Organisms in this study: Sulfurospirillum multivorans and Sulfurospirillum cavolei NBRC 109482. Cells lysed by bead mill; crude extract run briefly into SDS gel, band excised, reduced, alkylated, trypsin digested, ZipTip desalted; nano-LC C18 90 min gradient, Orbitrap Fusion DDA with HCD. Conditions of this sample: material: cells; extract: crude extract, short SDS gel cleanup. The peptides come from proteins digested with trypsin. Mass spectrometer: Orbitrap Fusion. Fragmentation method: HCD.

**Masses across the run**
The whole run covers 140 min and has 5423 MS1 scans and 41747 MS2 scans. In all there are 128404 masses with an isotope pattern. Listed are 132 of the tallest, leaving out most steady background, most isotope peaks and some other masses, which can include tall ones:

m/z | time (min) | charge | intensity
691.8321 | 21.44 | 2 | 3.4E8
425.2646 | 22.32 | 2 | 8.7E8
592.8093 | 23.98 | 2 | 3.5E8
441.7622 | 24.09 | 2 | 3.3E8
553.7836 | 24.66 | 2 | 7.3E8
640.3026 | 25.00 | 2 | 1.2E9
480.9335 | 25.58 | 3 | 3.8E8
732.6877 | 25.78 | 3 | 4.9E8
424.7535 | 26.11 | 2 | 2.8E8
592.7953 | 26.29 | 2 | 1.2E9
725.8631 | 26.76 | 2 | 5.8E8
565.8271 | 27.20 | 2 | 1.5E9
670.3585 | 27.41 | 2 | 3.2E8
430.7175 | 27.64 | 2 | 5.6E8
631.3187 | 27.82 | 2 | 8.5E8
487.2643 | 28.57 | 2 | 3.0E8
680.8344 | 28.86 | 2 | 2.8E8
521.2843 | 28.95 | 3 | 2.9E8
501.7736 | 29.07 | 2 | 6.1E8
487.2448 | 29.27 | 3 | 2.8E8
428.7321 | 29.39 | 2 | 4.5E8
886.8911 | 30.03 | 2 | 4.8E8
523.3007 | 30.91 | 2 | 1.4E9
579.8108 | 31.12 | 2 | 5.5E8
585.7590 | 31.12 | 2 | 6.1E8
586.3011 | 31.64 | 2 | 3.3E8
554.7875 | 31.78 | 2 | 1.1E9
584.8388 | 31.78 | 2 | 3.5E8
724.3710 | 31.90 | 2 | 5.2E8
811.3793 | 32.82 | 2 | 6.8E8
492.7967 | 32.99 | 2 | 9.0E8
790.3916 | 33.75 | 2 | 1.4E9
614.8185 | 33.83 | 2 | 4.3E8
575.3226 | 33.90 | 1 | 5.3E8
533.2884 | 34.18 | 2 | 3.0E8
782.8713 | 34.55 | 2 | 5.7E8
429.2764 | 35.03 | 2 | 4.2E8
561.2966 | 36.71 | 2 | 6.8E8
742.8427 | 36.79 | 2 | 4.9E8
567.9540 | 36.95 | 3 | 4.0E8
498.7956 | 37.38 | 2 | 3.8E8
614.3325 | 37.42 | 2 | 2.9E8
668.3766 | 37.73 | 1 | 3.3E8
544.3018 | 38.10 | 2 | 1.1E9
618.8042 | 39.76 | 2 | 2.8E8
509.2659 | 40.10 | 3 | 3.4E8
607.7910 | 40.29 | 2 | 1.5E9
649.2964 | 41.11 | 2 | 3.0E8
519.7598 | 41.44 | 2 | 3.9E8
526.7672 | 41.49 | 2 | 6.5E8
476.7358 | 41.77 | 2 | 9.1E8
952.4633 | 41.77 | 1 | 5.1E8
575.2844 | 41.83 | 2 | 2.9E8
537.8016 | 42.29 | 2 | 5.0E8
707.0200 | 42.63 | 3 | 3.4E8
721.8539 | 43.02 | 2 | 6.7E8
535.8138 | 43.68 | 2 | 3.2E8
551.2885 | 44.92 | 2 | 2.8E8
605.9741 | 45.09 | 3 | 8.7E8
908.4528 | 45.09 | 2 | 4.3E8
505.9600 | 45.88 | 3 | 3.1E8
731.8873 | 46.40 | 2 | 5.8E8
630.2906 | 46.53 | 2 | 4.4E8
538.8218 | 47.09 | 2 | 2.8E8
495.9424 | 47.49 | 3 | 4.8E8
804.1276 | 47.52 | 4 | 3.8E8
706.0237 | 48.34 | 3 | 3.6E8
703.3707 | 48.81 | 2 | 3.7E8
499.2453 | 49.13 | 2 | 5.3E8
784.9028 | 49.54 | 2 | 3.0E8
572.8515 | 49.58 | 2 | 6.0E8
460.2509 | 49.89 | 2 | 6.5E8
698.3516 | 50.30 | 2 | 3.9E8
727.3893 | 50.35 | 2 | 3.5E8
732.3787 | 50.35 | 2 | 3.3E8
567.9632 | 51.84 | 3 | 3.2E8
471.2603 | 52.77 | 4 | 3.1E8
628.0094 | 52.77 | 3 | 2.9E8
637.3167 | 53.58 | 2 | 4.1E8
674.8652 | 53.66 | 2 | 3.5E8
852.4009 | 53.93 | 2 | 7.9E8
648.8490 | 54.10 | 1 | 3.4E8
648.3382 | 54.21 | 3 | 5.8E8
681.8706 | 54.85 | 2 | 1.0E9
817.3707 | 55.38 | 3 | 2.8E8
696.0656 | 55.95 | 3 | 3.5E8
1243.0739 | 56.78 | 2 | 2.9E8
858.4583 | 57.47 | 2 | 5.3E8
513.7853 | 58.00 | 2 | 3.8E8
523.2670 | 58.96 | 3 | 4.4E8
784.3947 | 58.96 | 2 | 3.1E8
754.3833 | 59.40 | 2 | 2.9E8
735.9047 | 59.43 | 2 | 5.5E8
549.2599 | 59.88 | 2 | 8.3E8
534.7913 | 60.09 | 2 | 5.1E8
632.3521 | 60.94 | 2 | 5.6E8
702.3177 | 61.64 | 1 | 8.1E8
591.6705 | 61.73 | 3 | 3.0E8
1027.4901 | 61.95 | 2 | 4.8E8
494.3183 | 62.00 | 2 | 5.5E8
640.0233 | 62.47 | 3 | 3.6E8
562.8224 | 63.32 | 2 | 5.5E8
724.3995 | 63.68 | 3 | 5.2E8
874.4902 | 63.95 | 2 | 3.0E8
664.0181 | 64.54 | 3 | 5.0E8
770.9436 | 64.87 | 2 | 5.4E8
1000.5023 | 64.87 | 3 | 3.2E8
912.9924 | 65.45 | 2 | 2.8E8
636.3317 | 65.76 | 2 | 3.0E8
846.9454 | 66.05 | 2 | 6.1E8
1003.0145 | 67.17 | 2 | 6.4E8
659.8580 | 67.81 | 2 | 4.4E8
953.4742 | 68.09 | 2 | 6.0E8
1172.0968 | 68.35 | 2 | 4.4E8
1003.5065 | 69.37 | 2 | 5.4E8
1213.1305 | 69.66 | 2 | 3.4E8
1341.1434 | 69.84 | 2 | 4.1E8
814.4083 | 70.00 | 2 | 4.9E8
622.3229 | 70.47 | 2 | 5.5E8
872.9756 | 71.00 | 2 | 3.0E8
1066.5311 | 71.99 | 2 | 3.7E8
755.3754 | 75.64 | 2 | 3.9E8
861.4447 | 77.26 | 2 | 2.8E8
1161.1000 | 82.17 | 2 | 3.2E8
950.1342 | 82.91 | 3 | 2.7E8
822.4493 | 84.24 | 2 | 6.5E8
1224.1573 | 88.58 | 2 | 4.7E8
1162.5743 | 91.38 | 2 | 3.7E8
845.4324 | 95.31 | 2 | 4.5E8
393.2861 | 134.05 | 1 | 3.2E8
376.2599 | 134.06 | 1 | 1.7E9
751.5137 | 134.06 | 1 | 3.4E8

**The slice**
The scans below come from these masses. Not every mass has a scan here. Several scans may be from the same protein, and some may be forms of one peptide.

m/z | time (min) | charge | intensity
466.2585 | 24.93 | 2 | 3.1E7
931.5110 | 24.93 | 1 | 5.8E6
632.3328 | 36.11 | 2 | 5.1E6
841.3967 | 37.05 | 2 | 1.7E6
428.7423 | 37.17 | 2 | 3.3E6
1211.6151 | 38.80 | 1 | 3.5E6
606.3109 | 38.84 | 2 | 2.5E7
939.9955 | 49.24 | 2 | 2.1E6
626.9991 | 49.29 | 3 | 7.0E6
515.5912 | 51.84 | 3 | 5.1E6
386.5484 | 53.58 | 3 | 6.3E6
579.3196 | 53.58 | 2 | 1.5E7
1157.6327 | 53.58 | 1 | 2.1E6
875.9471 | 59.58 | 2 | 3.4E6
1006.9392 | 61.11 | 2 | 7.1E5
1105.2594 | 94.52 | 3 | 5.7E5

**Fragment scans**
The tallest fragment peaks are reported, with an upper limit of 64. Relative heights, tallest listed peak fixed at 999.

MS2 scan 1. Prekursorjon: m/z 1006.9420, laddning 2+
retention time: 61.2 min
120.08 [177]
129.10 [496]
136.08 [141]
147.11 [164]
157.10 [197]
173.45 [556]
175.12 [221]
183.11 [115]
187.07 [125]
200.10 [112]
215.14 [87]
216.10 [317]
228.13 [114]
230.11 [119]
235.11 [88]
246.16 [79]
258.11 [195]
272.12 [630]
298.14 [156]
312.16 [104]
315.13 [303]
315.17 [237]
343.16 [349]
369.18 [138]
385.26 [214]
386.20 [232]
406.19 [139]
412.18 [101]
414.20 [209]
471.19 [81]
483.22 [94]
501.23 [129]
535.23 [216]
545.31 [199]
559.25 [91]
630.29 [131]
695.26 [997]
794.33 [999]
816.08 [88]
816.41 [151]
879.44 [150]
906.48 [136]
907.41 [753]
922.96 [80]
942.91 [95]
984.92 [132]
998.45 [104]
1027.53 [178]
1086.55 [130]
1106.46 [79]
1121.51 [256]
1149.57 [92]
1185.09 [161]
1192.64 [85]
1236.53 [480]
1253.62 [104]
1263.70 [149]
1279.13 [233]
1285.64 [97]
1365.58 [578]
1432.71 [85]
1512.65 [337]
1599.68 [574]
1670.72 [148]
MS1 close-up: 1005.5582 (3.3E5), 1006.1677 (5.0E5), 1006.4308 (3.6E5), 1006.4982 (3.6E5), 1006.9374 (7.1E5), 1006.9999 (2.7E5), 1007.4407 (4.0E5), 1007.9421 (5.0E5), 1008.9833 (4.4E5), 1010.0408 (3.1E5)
Best candidate: GVDAASFEDDVIVC[Carbamidomethyl]EC[Carbamidomethyl]AR - 99%
From: Nitrogen fixation protein NifU (SMUL_2994, A0AA86E0P9)
Matched peaks: y1 175.12; y2 246.16; y3 406.19; y4 535.23; y5 695.26; y6 794.33; y7 907.41; y9 1121.51; y10 1236.53; y11 1365.58; y12 1512.65; y13 1599.68; y14 1670.72; b2 157.10; b3 272.12; b4 343.16; b5 414.20; b6 501.23; b11 1106.46; b6-H2O 483.22; b7-H2O 630.29; a2 129.10; a4 315.17; a5 386.20; int. DA 187.07; int. AAS 230.11; int. SF 235.11; int. DAA 258.11; F immonium 120.08

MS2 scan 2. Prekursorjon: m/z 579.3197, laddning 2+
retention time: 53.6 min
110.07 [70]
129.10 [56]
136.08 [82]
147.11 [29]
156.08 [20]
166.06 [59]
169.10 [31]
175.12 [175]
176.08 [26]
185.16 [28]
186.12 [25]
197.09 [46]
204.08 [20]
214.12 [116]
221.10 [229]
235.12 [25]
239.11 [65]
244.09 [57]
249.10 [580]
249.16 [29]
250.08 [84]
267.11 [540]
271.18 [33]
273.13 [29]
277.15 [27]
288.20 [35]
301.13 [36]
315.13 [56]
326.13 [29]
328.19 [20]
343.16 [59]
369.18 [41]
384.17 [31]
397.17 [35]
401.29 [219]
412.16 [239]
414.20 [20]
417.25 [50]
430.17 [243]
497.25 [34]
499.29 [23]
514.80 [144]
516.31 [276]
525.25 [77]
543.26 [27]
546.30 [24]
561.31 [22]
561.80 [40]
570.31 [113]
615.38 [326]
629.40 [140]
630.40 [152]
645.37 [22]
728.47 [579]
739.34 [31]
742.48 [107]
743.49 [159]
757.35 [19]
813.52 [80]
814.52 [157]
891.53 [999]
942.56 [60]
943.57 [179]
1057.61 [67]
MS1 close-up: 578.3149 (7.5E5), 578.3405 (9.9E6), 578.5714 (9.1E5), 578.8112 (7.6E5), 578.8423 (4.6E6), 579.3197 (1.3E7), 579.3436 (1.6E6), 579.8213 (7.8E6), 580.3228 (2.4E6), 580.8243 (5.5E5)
Best candidate: EHYLVDILR - 99%
From: Nitrogen fixation protein NifU (SMUL_2994, A0AA86E0P9)
Matched peaks: y1 175.12; y2 288.20; y3 401.29; y4 516.31; y5 615.38; y6 728.47; y7 891.53; y8++ 514.80; b2 267.11; b3 430.17; b4 543.26; b6 757.35; y2-NH3 271.18; y4-NH3 499.29; b2-H2O 249.10; b3-H2O 412.16; b4-H2O 525.25; b6-H2O 739.34; a2 239.11; prec-H2O++ 570.31; int. YL-CO 249.16; int. HY-CO 273.13; int. YL 277.15; int. HY 301.13; int. LVD 328.19; H immonium 110.07; Y immonium 136.08
Likely also present: VNEALIVLER (2+), giving b2 214.12; b3 343.16; b4 414.20; y3 417.25; y5 629.40; y6 742.48; y7 813.52; y8 942.56

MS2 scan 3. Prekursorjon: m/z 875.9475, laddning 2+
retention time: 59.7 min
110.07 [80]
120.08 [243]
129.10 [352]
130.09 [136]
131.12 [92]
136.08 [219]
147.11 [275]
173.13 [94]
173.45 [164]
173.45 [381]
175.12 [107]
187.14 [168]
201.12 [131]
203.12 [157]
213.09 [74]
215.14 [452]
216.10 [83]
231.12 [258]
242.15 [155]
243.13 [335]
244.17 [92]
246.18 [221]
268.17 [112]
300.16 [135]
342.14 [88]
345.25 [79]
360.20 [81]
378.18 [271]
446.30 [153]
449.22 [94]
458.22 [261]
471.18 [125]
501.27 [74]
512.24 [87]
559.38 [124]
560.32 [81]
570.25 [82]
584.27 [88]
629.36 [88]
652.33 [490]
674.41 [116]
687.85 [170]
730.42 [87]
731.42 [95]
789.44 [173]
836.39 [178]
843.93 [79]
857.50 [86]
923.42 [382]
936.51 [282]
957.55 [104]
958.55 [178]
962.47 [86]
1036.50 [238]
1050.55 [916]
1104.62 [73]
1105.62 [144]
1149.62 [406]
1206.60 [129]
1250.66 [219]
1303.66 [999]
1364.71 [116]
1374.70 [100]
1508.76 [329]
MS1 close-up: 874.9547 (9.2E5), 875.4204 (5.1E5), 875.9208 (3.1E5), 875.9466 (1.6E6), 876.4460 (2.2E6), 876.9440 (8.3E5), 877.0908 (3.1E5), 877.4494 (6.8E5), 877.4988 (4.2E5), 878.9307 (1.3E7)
Best candidate: IEGSNTVNFDDLTVVK - 99%
From: Nitrogen fixation protein NifU (SMUL_2994, A0AA86E0P9)
Matched peaks: y1 147.11; y2 246.18; y3 345.25; y4 446.30; y5 559.38; y6 674.41; y7 789.44; y8 936.51; y9 1050.55; y10 1149.62; y11 1250.66; y12 1364.71; y14 1508.76; b2 243.13; b3 300.16; b9 962.47; y1-H2O 129.10; y1-NH3 130.09; b6-H2O 584.27; a2 215.14; F immonium 120.08
Likely also present: IQTDGEFGGLGITVGQR (2+), giving y1 175.12; b2 242.15; y3 360.20; b4 458.22; y5 560.32; y7 730.42; y10 957.55; y11 1104.62

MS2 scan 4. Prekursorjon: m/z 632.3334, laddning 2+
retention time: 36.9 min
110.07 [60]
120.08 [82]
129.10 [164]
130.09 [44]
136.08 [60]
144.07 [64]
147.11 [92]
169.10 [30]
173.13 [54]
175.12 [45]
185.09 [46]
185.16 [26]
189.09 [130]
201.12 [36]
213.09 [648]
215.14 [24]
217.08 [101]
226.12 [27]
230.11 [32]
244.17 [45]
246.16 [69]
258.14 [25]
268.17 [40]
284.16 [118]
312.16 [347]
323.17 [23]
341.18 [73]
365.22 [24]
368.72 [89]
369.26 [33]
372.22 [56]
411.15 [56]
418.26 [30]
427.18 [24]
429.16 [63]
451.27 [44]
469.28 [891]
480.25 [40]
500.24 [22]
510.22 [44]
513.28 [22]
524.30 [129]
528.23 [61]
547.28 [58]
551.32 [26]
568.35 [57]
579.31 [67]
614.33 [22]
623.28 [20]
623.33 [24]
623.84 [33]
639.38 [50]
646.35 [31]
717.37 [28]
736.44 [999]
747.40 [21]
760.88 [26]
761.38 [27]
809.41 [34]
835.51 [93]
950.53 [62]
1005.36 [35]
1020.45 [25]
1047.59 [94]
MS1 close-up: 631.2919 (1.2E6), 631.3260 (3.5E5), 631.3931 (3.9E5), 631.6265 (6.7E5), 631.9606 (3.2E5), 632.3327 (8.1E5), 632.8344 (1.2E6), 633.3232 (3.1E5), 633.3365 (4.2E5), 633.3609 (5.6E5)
Best candidate: DTPDVPAVPPQK - 99%
From: Nitrogen fixation protein NifU (SMUL_2994, A0AA86E0P9)
Matched peaks: y1 147.11; y3 372.22; y4 469.28; y5 568.35; y6 639.38; y7 736.44; y7++ 368.72; y8 835.51; y8++ 418.26; y9 950.53; y10 1047.59; y10++ 524.30; b2 217.08; b4 429.16; b5 528.23; y1-H2O 129.10; y1-NH3 130.09; y2-NH3 258.14; y4-H2O 451.27; y5-NH3 551.32; b4-H2O 411.15; b5-H2O 510.22; a2 189.09; a5 500.24; prec-H2O++ 623.33; int. PA 169.10; int. PD-CO 185.09; int. PD 213.09; int. PQ 226.12; int. VPA 268.17; int. PDV 312.16; int. PPQ 323.17; int. PAVP 365.22; int. PDVPA 480.25; int. PDVPAV 579.31; prec-H2O++ 13C 623.84

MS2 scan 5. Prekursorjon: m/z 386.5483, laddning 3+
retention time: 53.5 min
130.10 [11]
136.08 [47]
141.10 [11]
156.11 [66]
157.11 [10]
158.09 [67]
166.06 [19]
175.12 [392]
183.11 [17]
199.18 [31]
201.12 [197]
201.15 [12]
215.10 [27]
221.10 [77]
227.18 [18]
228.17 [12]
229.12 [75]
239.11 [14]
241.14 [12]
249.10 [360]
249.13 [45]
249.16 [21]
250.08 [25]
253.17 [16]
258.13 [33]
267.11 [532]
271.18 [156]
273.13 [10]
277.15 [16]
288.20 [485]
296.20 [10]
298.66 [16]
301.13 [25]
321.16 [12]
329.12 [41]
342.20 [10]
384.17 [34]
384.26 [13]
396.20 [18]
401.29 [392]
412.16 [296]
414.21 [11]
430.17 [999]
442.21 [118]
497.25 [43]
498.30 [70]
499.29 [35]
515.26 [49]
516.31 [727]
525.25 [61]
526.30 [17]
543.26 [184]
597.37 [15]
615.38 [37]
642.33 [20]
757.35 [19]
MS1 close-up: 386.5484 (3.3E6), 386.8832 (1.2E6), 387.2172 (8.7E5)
The same neutral mass as scan 2, at another charge and at about the same time. Recurring here: scan 2's b3, b4, b6, y1, y2, y3, y4 and y5.
Best candidate: EHYLVDILR - 99%
From: Nitrogen fixation protein NifU (SMUL_2994, A0AA86E0P9)
Matched peaks: y1 175.12; y2 288.20; y3 401.29; y3++ 201.15; y4 516.31; y5 615.38; b2 267.11; b3 430.17; b4 543.26; b5 642.33; b6 757.35; y1-H2O 157.11; y1-NH3 158.09; y2-NH3 271.18; y3-NH3 384.26; y4-H2O 498.30; y4-NH3 499.29; y5-H2O 597.37; b2-H2O 249.10; b3-H2O 412.16; b4-H2O 525.25; a2 239.11; a4 515.26; int. IL-CO 199.18; int. DI-CO 201.12; int. VD 215.10; int. IL 227.18; int. DI 229.12; int. YL-CO 249.16; int. HY-CO 273.13; int. YL 277.15; int. HY 301.13; int. DIL 342.20; int. HYL 414.21; Y immonium 136.08

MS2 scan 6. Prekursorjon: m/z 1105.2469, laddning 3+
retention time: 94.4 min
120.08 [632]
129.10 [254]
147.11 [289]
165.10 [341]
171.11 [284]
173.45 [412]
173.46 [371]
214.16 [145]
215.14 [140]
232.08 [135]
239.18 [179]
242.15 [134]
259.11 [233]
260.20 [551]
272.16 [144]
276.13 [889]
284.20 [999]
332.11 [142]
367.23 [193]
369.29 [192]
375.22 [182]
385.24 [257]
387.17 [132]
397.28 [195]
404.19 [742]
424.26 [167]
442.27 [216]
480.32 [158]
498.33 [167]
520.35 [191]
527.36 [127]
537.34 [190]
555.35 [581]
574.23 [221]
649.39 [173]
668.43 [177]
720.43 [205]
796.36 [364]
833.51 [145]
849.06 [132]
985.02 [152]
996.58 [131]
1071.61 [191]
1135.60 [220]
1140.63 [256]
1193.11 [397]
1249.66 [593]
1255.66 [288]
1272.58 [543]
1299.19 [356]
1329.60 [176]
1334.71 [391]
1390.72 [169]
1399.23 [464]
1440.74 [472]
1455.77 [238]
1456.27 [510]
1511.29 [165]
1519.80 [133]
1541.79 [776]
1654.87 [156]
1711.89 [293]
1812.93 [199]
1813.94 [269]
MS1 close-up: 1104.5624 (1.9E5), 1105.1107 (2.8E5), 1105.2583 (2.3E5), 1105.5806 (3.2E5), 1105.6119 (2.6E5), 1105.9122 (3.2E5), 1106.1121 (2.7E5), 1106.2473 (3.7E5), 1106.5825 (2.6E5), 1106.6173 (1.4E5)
Best candidate: FQQIEAVIDENIRPMLVMDGGNLEILDIK - 90%
From: Nitrogen fixation protein NifU (SMUL_2994, A0AA86E0P9)
Matched peaks: y1 147.11; y2 260.20; y3 375.22; y10 1071.61; y20++ 1135.60; y21++ 1193.11; y22++ 1249.66; y23++ 1299.19; y24++ 1334.71; y25++ 1399.23; y26++ 1455.77; y27++ 1519.80; b2 276.13; b3 404.19; y1-H2O 129.10; y9-H2O 996.58; y25-NH3++ 1390.72; y27-NH3++ 1511.29; b2-NH3 259.11; b3-NH3 387.17; F immonium 120.08; y26++ 13C 1456.27
Likely also present: VALITGITGQDGSYLAEFLLK (2+), giving b2 171.11; b3 284.20; b4 397.28; b5 498.33; y4 520.35; b6 555.35; y5 649.39; b7 668.43; y6 720.43; y7 833.51; y10 1140.63; y11 1255.66; y13 1440.74; y14 1541.79; y15 1654.87; y16 1711.89; y17 1812.93

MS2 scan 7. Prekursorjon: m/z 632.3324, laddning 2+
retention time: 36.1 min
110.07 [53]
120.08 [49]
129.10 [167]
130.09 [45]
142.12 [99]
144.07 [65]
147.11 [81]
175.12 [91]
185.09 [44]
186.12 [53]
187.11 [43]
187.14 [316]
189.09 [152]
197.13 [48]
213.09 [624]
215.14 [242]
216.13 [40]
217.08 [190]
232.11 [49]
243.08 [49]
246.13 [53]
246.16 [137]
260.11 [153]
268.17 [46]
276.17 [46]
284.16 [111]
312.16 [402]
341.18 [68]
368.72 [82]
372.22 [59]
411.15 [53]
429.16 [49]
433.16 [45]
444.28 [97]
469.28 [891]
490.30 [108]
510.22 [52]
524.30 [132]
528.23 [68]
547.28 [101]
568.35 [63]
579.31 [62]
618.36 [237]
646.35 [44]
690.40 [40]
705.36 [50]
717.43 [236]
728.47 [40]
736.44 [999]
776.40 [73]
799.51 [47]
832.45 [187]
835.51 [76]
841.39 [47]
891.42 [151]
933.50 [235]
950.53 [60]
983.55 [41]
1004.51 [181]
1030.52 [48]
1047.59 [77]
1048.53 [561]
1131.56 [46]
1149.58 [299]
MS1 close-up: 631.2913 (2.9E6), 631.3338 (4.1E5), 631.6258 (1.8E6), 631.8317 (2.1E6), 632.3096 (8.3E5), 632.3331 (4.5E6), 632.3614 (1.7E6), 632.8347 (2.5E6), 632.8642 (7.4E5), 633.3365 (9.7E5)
Same precursor as scan 4. The peaks in common include scan 4's y4, y5, y7, y7++, y8, y9, y10 and y10++.
Best candidate: DTPDVPAVPPQK - 99%
From: Nitrogen fixation protein NifU (SMUL_2994, A0AA86E0P9)
Matched peaks: y1 147.11; y3 372.22; y4 469.28; y5 568.35; y7 736.44; y7++ 368.72; y8 835.51; y9 950.53; y10 1047.59; y10++ 524.30; b2 217.08; b4 429.16; b5 528.23; y1-H2O 129.10; y1-NH3 130.09; y9-NH3 933.50; b4-H2O 411.15; b5-H2O 510.22; a2 189.09; int. VPA 268.17; int. PDV 312.16; int. PDVPAV 579.31

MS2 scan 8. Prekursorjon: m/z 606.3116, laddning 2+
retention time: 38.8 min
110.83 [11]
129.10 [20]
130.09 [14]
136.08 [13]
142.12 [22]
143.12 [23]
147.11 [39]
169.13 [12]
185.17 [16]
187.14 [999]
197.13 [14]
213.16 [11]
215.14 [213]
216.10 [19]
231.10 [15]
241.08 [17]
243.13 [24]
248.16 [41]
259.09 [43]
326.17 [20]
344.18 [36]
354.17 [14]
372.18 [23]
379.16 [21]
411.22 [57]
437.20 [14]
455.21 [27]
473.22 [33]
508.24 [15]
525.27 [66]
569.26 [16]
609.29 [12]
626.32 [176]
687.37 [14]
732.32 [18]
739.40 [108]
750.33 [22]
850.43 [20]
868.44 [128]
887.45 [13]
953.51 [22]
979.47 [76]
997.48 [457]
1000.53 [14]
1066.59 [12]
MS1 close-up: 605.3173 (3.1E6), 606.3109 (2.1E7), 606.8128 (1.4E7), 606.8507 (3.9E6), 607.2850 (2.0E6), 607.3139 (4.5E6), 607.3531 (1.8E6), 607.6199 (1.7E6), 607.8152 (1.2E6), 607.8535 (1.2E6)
Best candidate: TIEEITNYTK - 99%
From: Nitrogen fixation protein NifU (SMUL_2994, A0AA86E0P9)
Matched peaks: y1 147.11; y2 248.16; y3 411.22; y4 525.27; y5 626.32; y6 739.40; y7 868.44; y8 997.48; b2 215.14; b3 344.18; b4 473.22; y1-H2O 129.10; y1-NH3 130.09; y4-NH3 508.24; y5-NH3 609.29; y7-H2O 850.43; y8-H2O 979.47; b2-H2O 197.13; b3-H2O 326.17; b4-H2O 455.21; a2 187.14; int. TN 216.10; int. EE-CO 231.10; int. EE-H2O 241.08; int. IE 243.13; int. EE 259.09; int. IEE-H2O 354.17; int. IEE 372.18; int. TNY 379.16; Y immonium 136.08

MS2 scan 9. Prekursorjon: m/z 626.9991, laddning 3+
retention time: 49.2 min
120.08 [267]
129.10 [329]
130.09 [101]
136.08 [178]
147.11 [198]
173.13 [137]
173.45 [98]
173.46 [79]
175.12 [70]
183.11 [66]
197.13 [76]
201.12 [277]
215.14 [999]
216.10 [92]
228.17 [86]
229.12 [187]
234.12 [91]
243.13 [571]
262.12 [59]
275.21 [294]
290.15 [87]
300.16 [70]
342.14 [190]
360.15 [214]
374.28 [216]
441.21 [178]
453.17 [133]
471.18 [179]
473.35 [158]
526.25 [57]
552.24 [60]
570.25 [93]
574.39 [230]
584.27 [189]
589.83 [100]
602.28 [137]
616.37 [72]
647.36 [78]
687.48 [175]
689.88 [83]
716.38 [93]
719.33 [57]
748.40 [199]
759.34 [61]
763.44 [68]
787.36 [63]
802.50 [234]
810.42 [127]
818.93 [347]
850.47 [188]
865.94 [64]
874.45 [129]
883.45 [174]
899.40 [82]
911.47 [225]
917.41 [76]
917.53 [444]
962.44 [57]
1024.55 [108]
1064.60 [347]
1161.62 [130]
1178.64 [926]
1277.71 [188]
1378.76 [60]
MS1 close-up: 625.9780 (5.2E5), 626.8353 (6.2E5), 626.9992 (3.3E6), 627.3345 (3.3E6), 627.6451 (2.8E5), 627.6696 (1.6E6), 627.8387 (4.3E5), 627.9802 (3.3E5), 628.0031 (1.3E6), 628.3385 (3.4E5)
Relative to scan 3, the neutral mass is about 128.10 Da heavier. Shared peaks include scan 3's b2, b3 and y1. Moved by the same mass: that scan's y2 to 374.28 (y3 here), y3 to 473.35 (y4 here), y4 to 574.39 (y5 here), y5 to 687.48 (y6 here), y6 to 802.50 (y7 here).
Best candidate: IEGSNTVNFDDLTVVKK - 99%
From: Nitrogen fixation protein NifU (SMUL_2994, A0AA86E0P9)
Matched peaks: y1 147.11; y2 275.21; y3 374.28; y4 473.35; y5 574.39; y6 687.48; y7 802.50; y8 917.53; y9 1064.60; y10 1178.64; y10++ 589.83; y11 1277.71; y12 1378.76; y12++ 689.88; y15++ 818.93; y16++ 883.45; b2 243.13; b3 300.16; b6 602.28; y1-H2O 129.10; y1-NH3 130.09; y10-NH3 1161.62; y15-NH3++ 810.42; y16-H2O++ 874.45; b6-H2O 584.27; a2 215.14; int. TV-CO 173.13; int. TV-H2O 183.11; int. TV 201.12; int. NT 216.10; int. VK 228.17; int. DL 229.12; int. NF-CO 234.12; int. NF 262.12; int. GSNT 360.15; F immonium 120.08
Likely also present: NRGEASSGASISFGEIGLK (3+), giving y6 616.37; b8 759.34; y7 763.44; y8 850.47; b10 917.41

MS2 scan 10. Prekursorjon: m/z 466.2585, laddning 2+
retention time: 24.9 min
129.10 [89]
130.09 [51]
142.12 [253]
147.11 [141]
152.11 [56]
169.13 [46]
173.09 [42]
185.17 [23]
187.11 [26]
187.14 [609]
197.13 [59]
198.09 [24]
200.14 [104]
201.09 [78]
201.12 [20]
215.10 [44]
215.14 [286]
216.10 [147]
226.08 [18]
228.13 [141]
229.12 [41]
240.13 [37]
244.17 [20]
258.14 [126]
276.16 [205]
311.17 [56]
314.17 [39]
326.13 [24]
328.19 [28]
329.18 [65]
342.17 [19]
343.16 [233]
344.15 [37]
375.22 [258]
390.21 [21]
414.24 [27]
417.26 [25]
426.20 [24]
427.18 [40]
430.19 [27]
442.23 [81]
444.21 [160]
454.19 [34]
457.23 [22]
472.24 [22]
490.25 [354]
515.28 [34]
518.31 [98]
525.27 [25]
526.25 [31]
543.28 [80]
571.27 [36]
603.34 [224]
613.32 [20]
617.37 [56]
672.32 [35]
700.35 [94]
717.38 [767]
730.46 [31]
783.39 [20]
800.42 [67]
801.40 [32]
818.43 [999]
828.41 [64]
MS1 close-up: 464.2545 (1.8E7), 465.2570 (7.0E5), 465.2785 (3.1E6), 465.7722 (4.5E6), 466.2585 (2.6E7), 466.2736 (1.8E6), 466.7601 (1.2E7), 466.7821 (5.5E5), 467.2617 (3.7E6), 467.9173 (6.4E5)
Best candidate: ITNIDVEK - 99%
From: Nitrogen fixation protein NifU (SMUL_2994, A0AA86E0P9)
Matched peaks: y1 147.11; y2 276.16; y3 375.22; y4 490.25; y5 603.34; y6 717.38; y7 818.43; b2 215.14; b3 329.18; y1-H2O 129.10; y1-NH3 130.09; y2-H2O 258.14; y4-H2O 472.24; y6-NH3 700.35; y7-H2O 800.42; y7-NH3 801.40; b2-H2O 197.13; b3-H2O 311.17; a2 187.14; int. DV-CO 187.11; int. TN-H2O 198.09; int. NI-CO 200.14; int. ID-CO 201.12; int. DV 215.10; int. TN 216.10; int. NI 228.13; int. ID 229.12; int. DVE-H2O 326.13; int. IDV 328.19; int. NID 343.16; int. DVE 344.15; int. NIDV 442.23; int. TNID 444.21; int. IDVE 457.23

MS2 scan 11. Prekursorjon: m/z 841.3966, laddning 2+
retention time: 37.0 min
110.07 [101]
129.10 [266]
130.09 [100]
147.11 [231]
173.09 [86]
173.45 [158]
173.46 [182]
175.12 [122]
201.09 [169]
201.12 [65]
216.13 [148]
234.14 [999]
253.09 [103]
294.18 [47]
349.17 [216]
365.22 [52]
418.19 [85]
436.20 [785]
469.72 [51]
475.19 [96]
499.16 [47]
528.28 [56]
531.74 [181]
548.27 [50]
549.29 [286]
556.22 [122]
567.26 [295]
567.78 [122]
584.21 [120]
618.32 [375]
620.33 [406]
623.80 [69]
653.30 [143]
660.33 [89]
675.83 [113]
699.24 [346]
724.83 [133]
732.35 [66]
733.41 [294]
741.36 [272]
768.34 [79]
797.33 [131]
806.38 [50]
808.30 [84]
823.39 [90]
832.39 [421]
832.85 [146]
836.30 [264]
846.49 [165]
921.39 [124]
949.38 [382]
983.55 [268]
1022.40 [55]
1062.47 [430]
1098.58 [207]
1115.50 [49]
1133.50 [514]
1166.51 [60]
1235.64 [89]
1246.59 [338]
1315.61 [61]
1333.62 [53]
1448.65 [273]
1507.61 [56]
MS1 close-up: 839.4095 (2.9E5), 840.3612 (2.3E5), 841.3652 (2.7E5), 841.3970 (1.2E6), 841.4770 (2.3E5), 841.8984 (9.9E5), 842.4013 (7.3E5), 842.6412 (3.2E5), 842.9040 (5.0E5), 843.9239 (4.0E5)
Best candidate: AEMDHDHLLAISDSK - 99%
From: Nitrogen fixation protein NifU (SMUL_2994, A0AA86E0P9)
Matched peaks: y1 147.11; y2 234.14; y3 349.17; y4 436.20; y5 549.29; y6 620.33; y7 733.41; y8 846.49; y9 983.55; y10 1098.58; y11 1235.64; y11++ 618.32; y12++ 675.83; y13++ 741.36; b2 201.09; b5 584.21; b6 699.24; b7 836.30; b8 949.38; b8++ 475.19; b9 1062.47; b9++ 531.74; b10 1133.50; b10++ 567.26; b11 1246.59; b11++ 623.80; b12 1333.62; b13 1448.65; b13++ 724.83; b14++ 768.34; y1-H2O 129.10; y1-NH3 130.09; y2-H2O 216.13; y4-H2O 418.19; y13-H2O++ 732.35; b10-H2O 1115.50; b12-H2O 1315.61; a2 173.09; a5 556.22; a7 808.30; a8 921.39; prec-H2O++ 832.39; int. IS 201.12; int. DH 253.09; int. MDHD 499.16; H immonium 110.07

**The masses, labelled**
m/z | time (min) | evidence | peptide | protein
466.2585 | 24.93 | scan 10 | ITNIDVEK | Nitrogen fixation protein NifU (A0AA86E0P9)
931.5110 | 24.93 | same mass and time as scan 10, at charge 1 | ITNIDVEK | Nitrogen fixation protein NifU (A0AA86E0P9)
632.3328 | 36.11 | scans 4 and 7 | DTPDVPAVPPQK | Nitrogen fixation protein NifU (A0AA86E0P9)
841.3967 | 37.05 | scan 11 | AEMDHDHLLAISDSK | Nitrogen fixation protein NifU (A0AA86E0P9)
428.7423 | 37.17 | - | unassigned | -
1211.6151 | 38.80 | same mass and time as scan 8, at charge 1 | TIEEITNYTK | Nitrogen fixation protein NifU (A0AA86E0P9)
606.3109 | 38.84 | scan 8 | TIEEITNYTK | Nitrogen fixation protein NifU (A0AA86E0P9)
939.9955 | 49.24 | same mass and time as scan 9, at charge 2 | IEGSNTVNFDDLTVVKK | Nitrogen fixation protein NifU (A0AA86E0P9)
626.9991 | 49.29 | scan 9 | IEGSNTVNFDDLTVVKK | Nitrogen fixation protein NifU (A0AA86E0P9)
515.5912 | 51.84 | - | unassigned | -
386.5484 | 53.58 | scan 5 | EHYLVDILR | Nitrogen fixation protein NifU (A0AA86E0P9)
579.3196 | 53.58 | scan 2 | EHYLVDILR | Nitrogen fixation protein NifU (A0AA86E0P9)
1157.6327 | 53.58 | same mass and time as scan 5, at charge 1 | EHYLVDILR | Nitrogen fixation protein NifU (A0AA86E0P9)
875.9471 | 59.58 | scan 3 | IEGSNTVNFDDLTVVK | Nitrogen fixation protein NifU (A0AA86E0P9)
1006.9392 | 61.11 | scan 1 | GVDAASFEDDVIVC[Carbamidomethyl]EC[Carbamidomethyl]AR | Nitrogen fixation protein NifU (A0AA86E0P9)
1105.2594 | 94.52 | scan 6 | FQQIEAVIDENIRPMLVMDGGNLEILDIK | Nitrogen fixation protein NifU (A0AA86E0P9)

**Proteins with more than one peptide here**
- Scans 1, 2, 3, 4, 5, 6, 7, 8, 9, 10 and 11: 9 peptides of Nitrogen fixation protein NifU (SMUL_2994, A0AA86E0P9). These scans cover residues 106-113, 117-128, 148-165, 182-191, 209-217 and 221-281 of its 329 residues.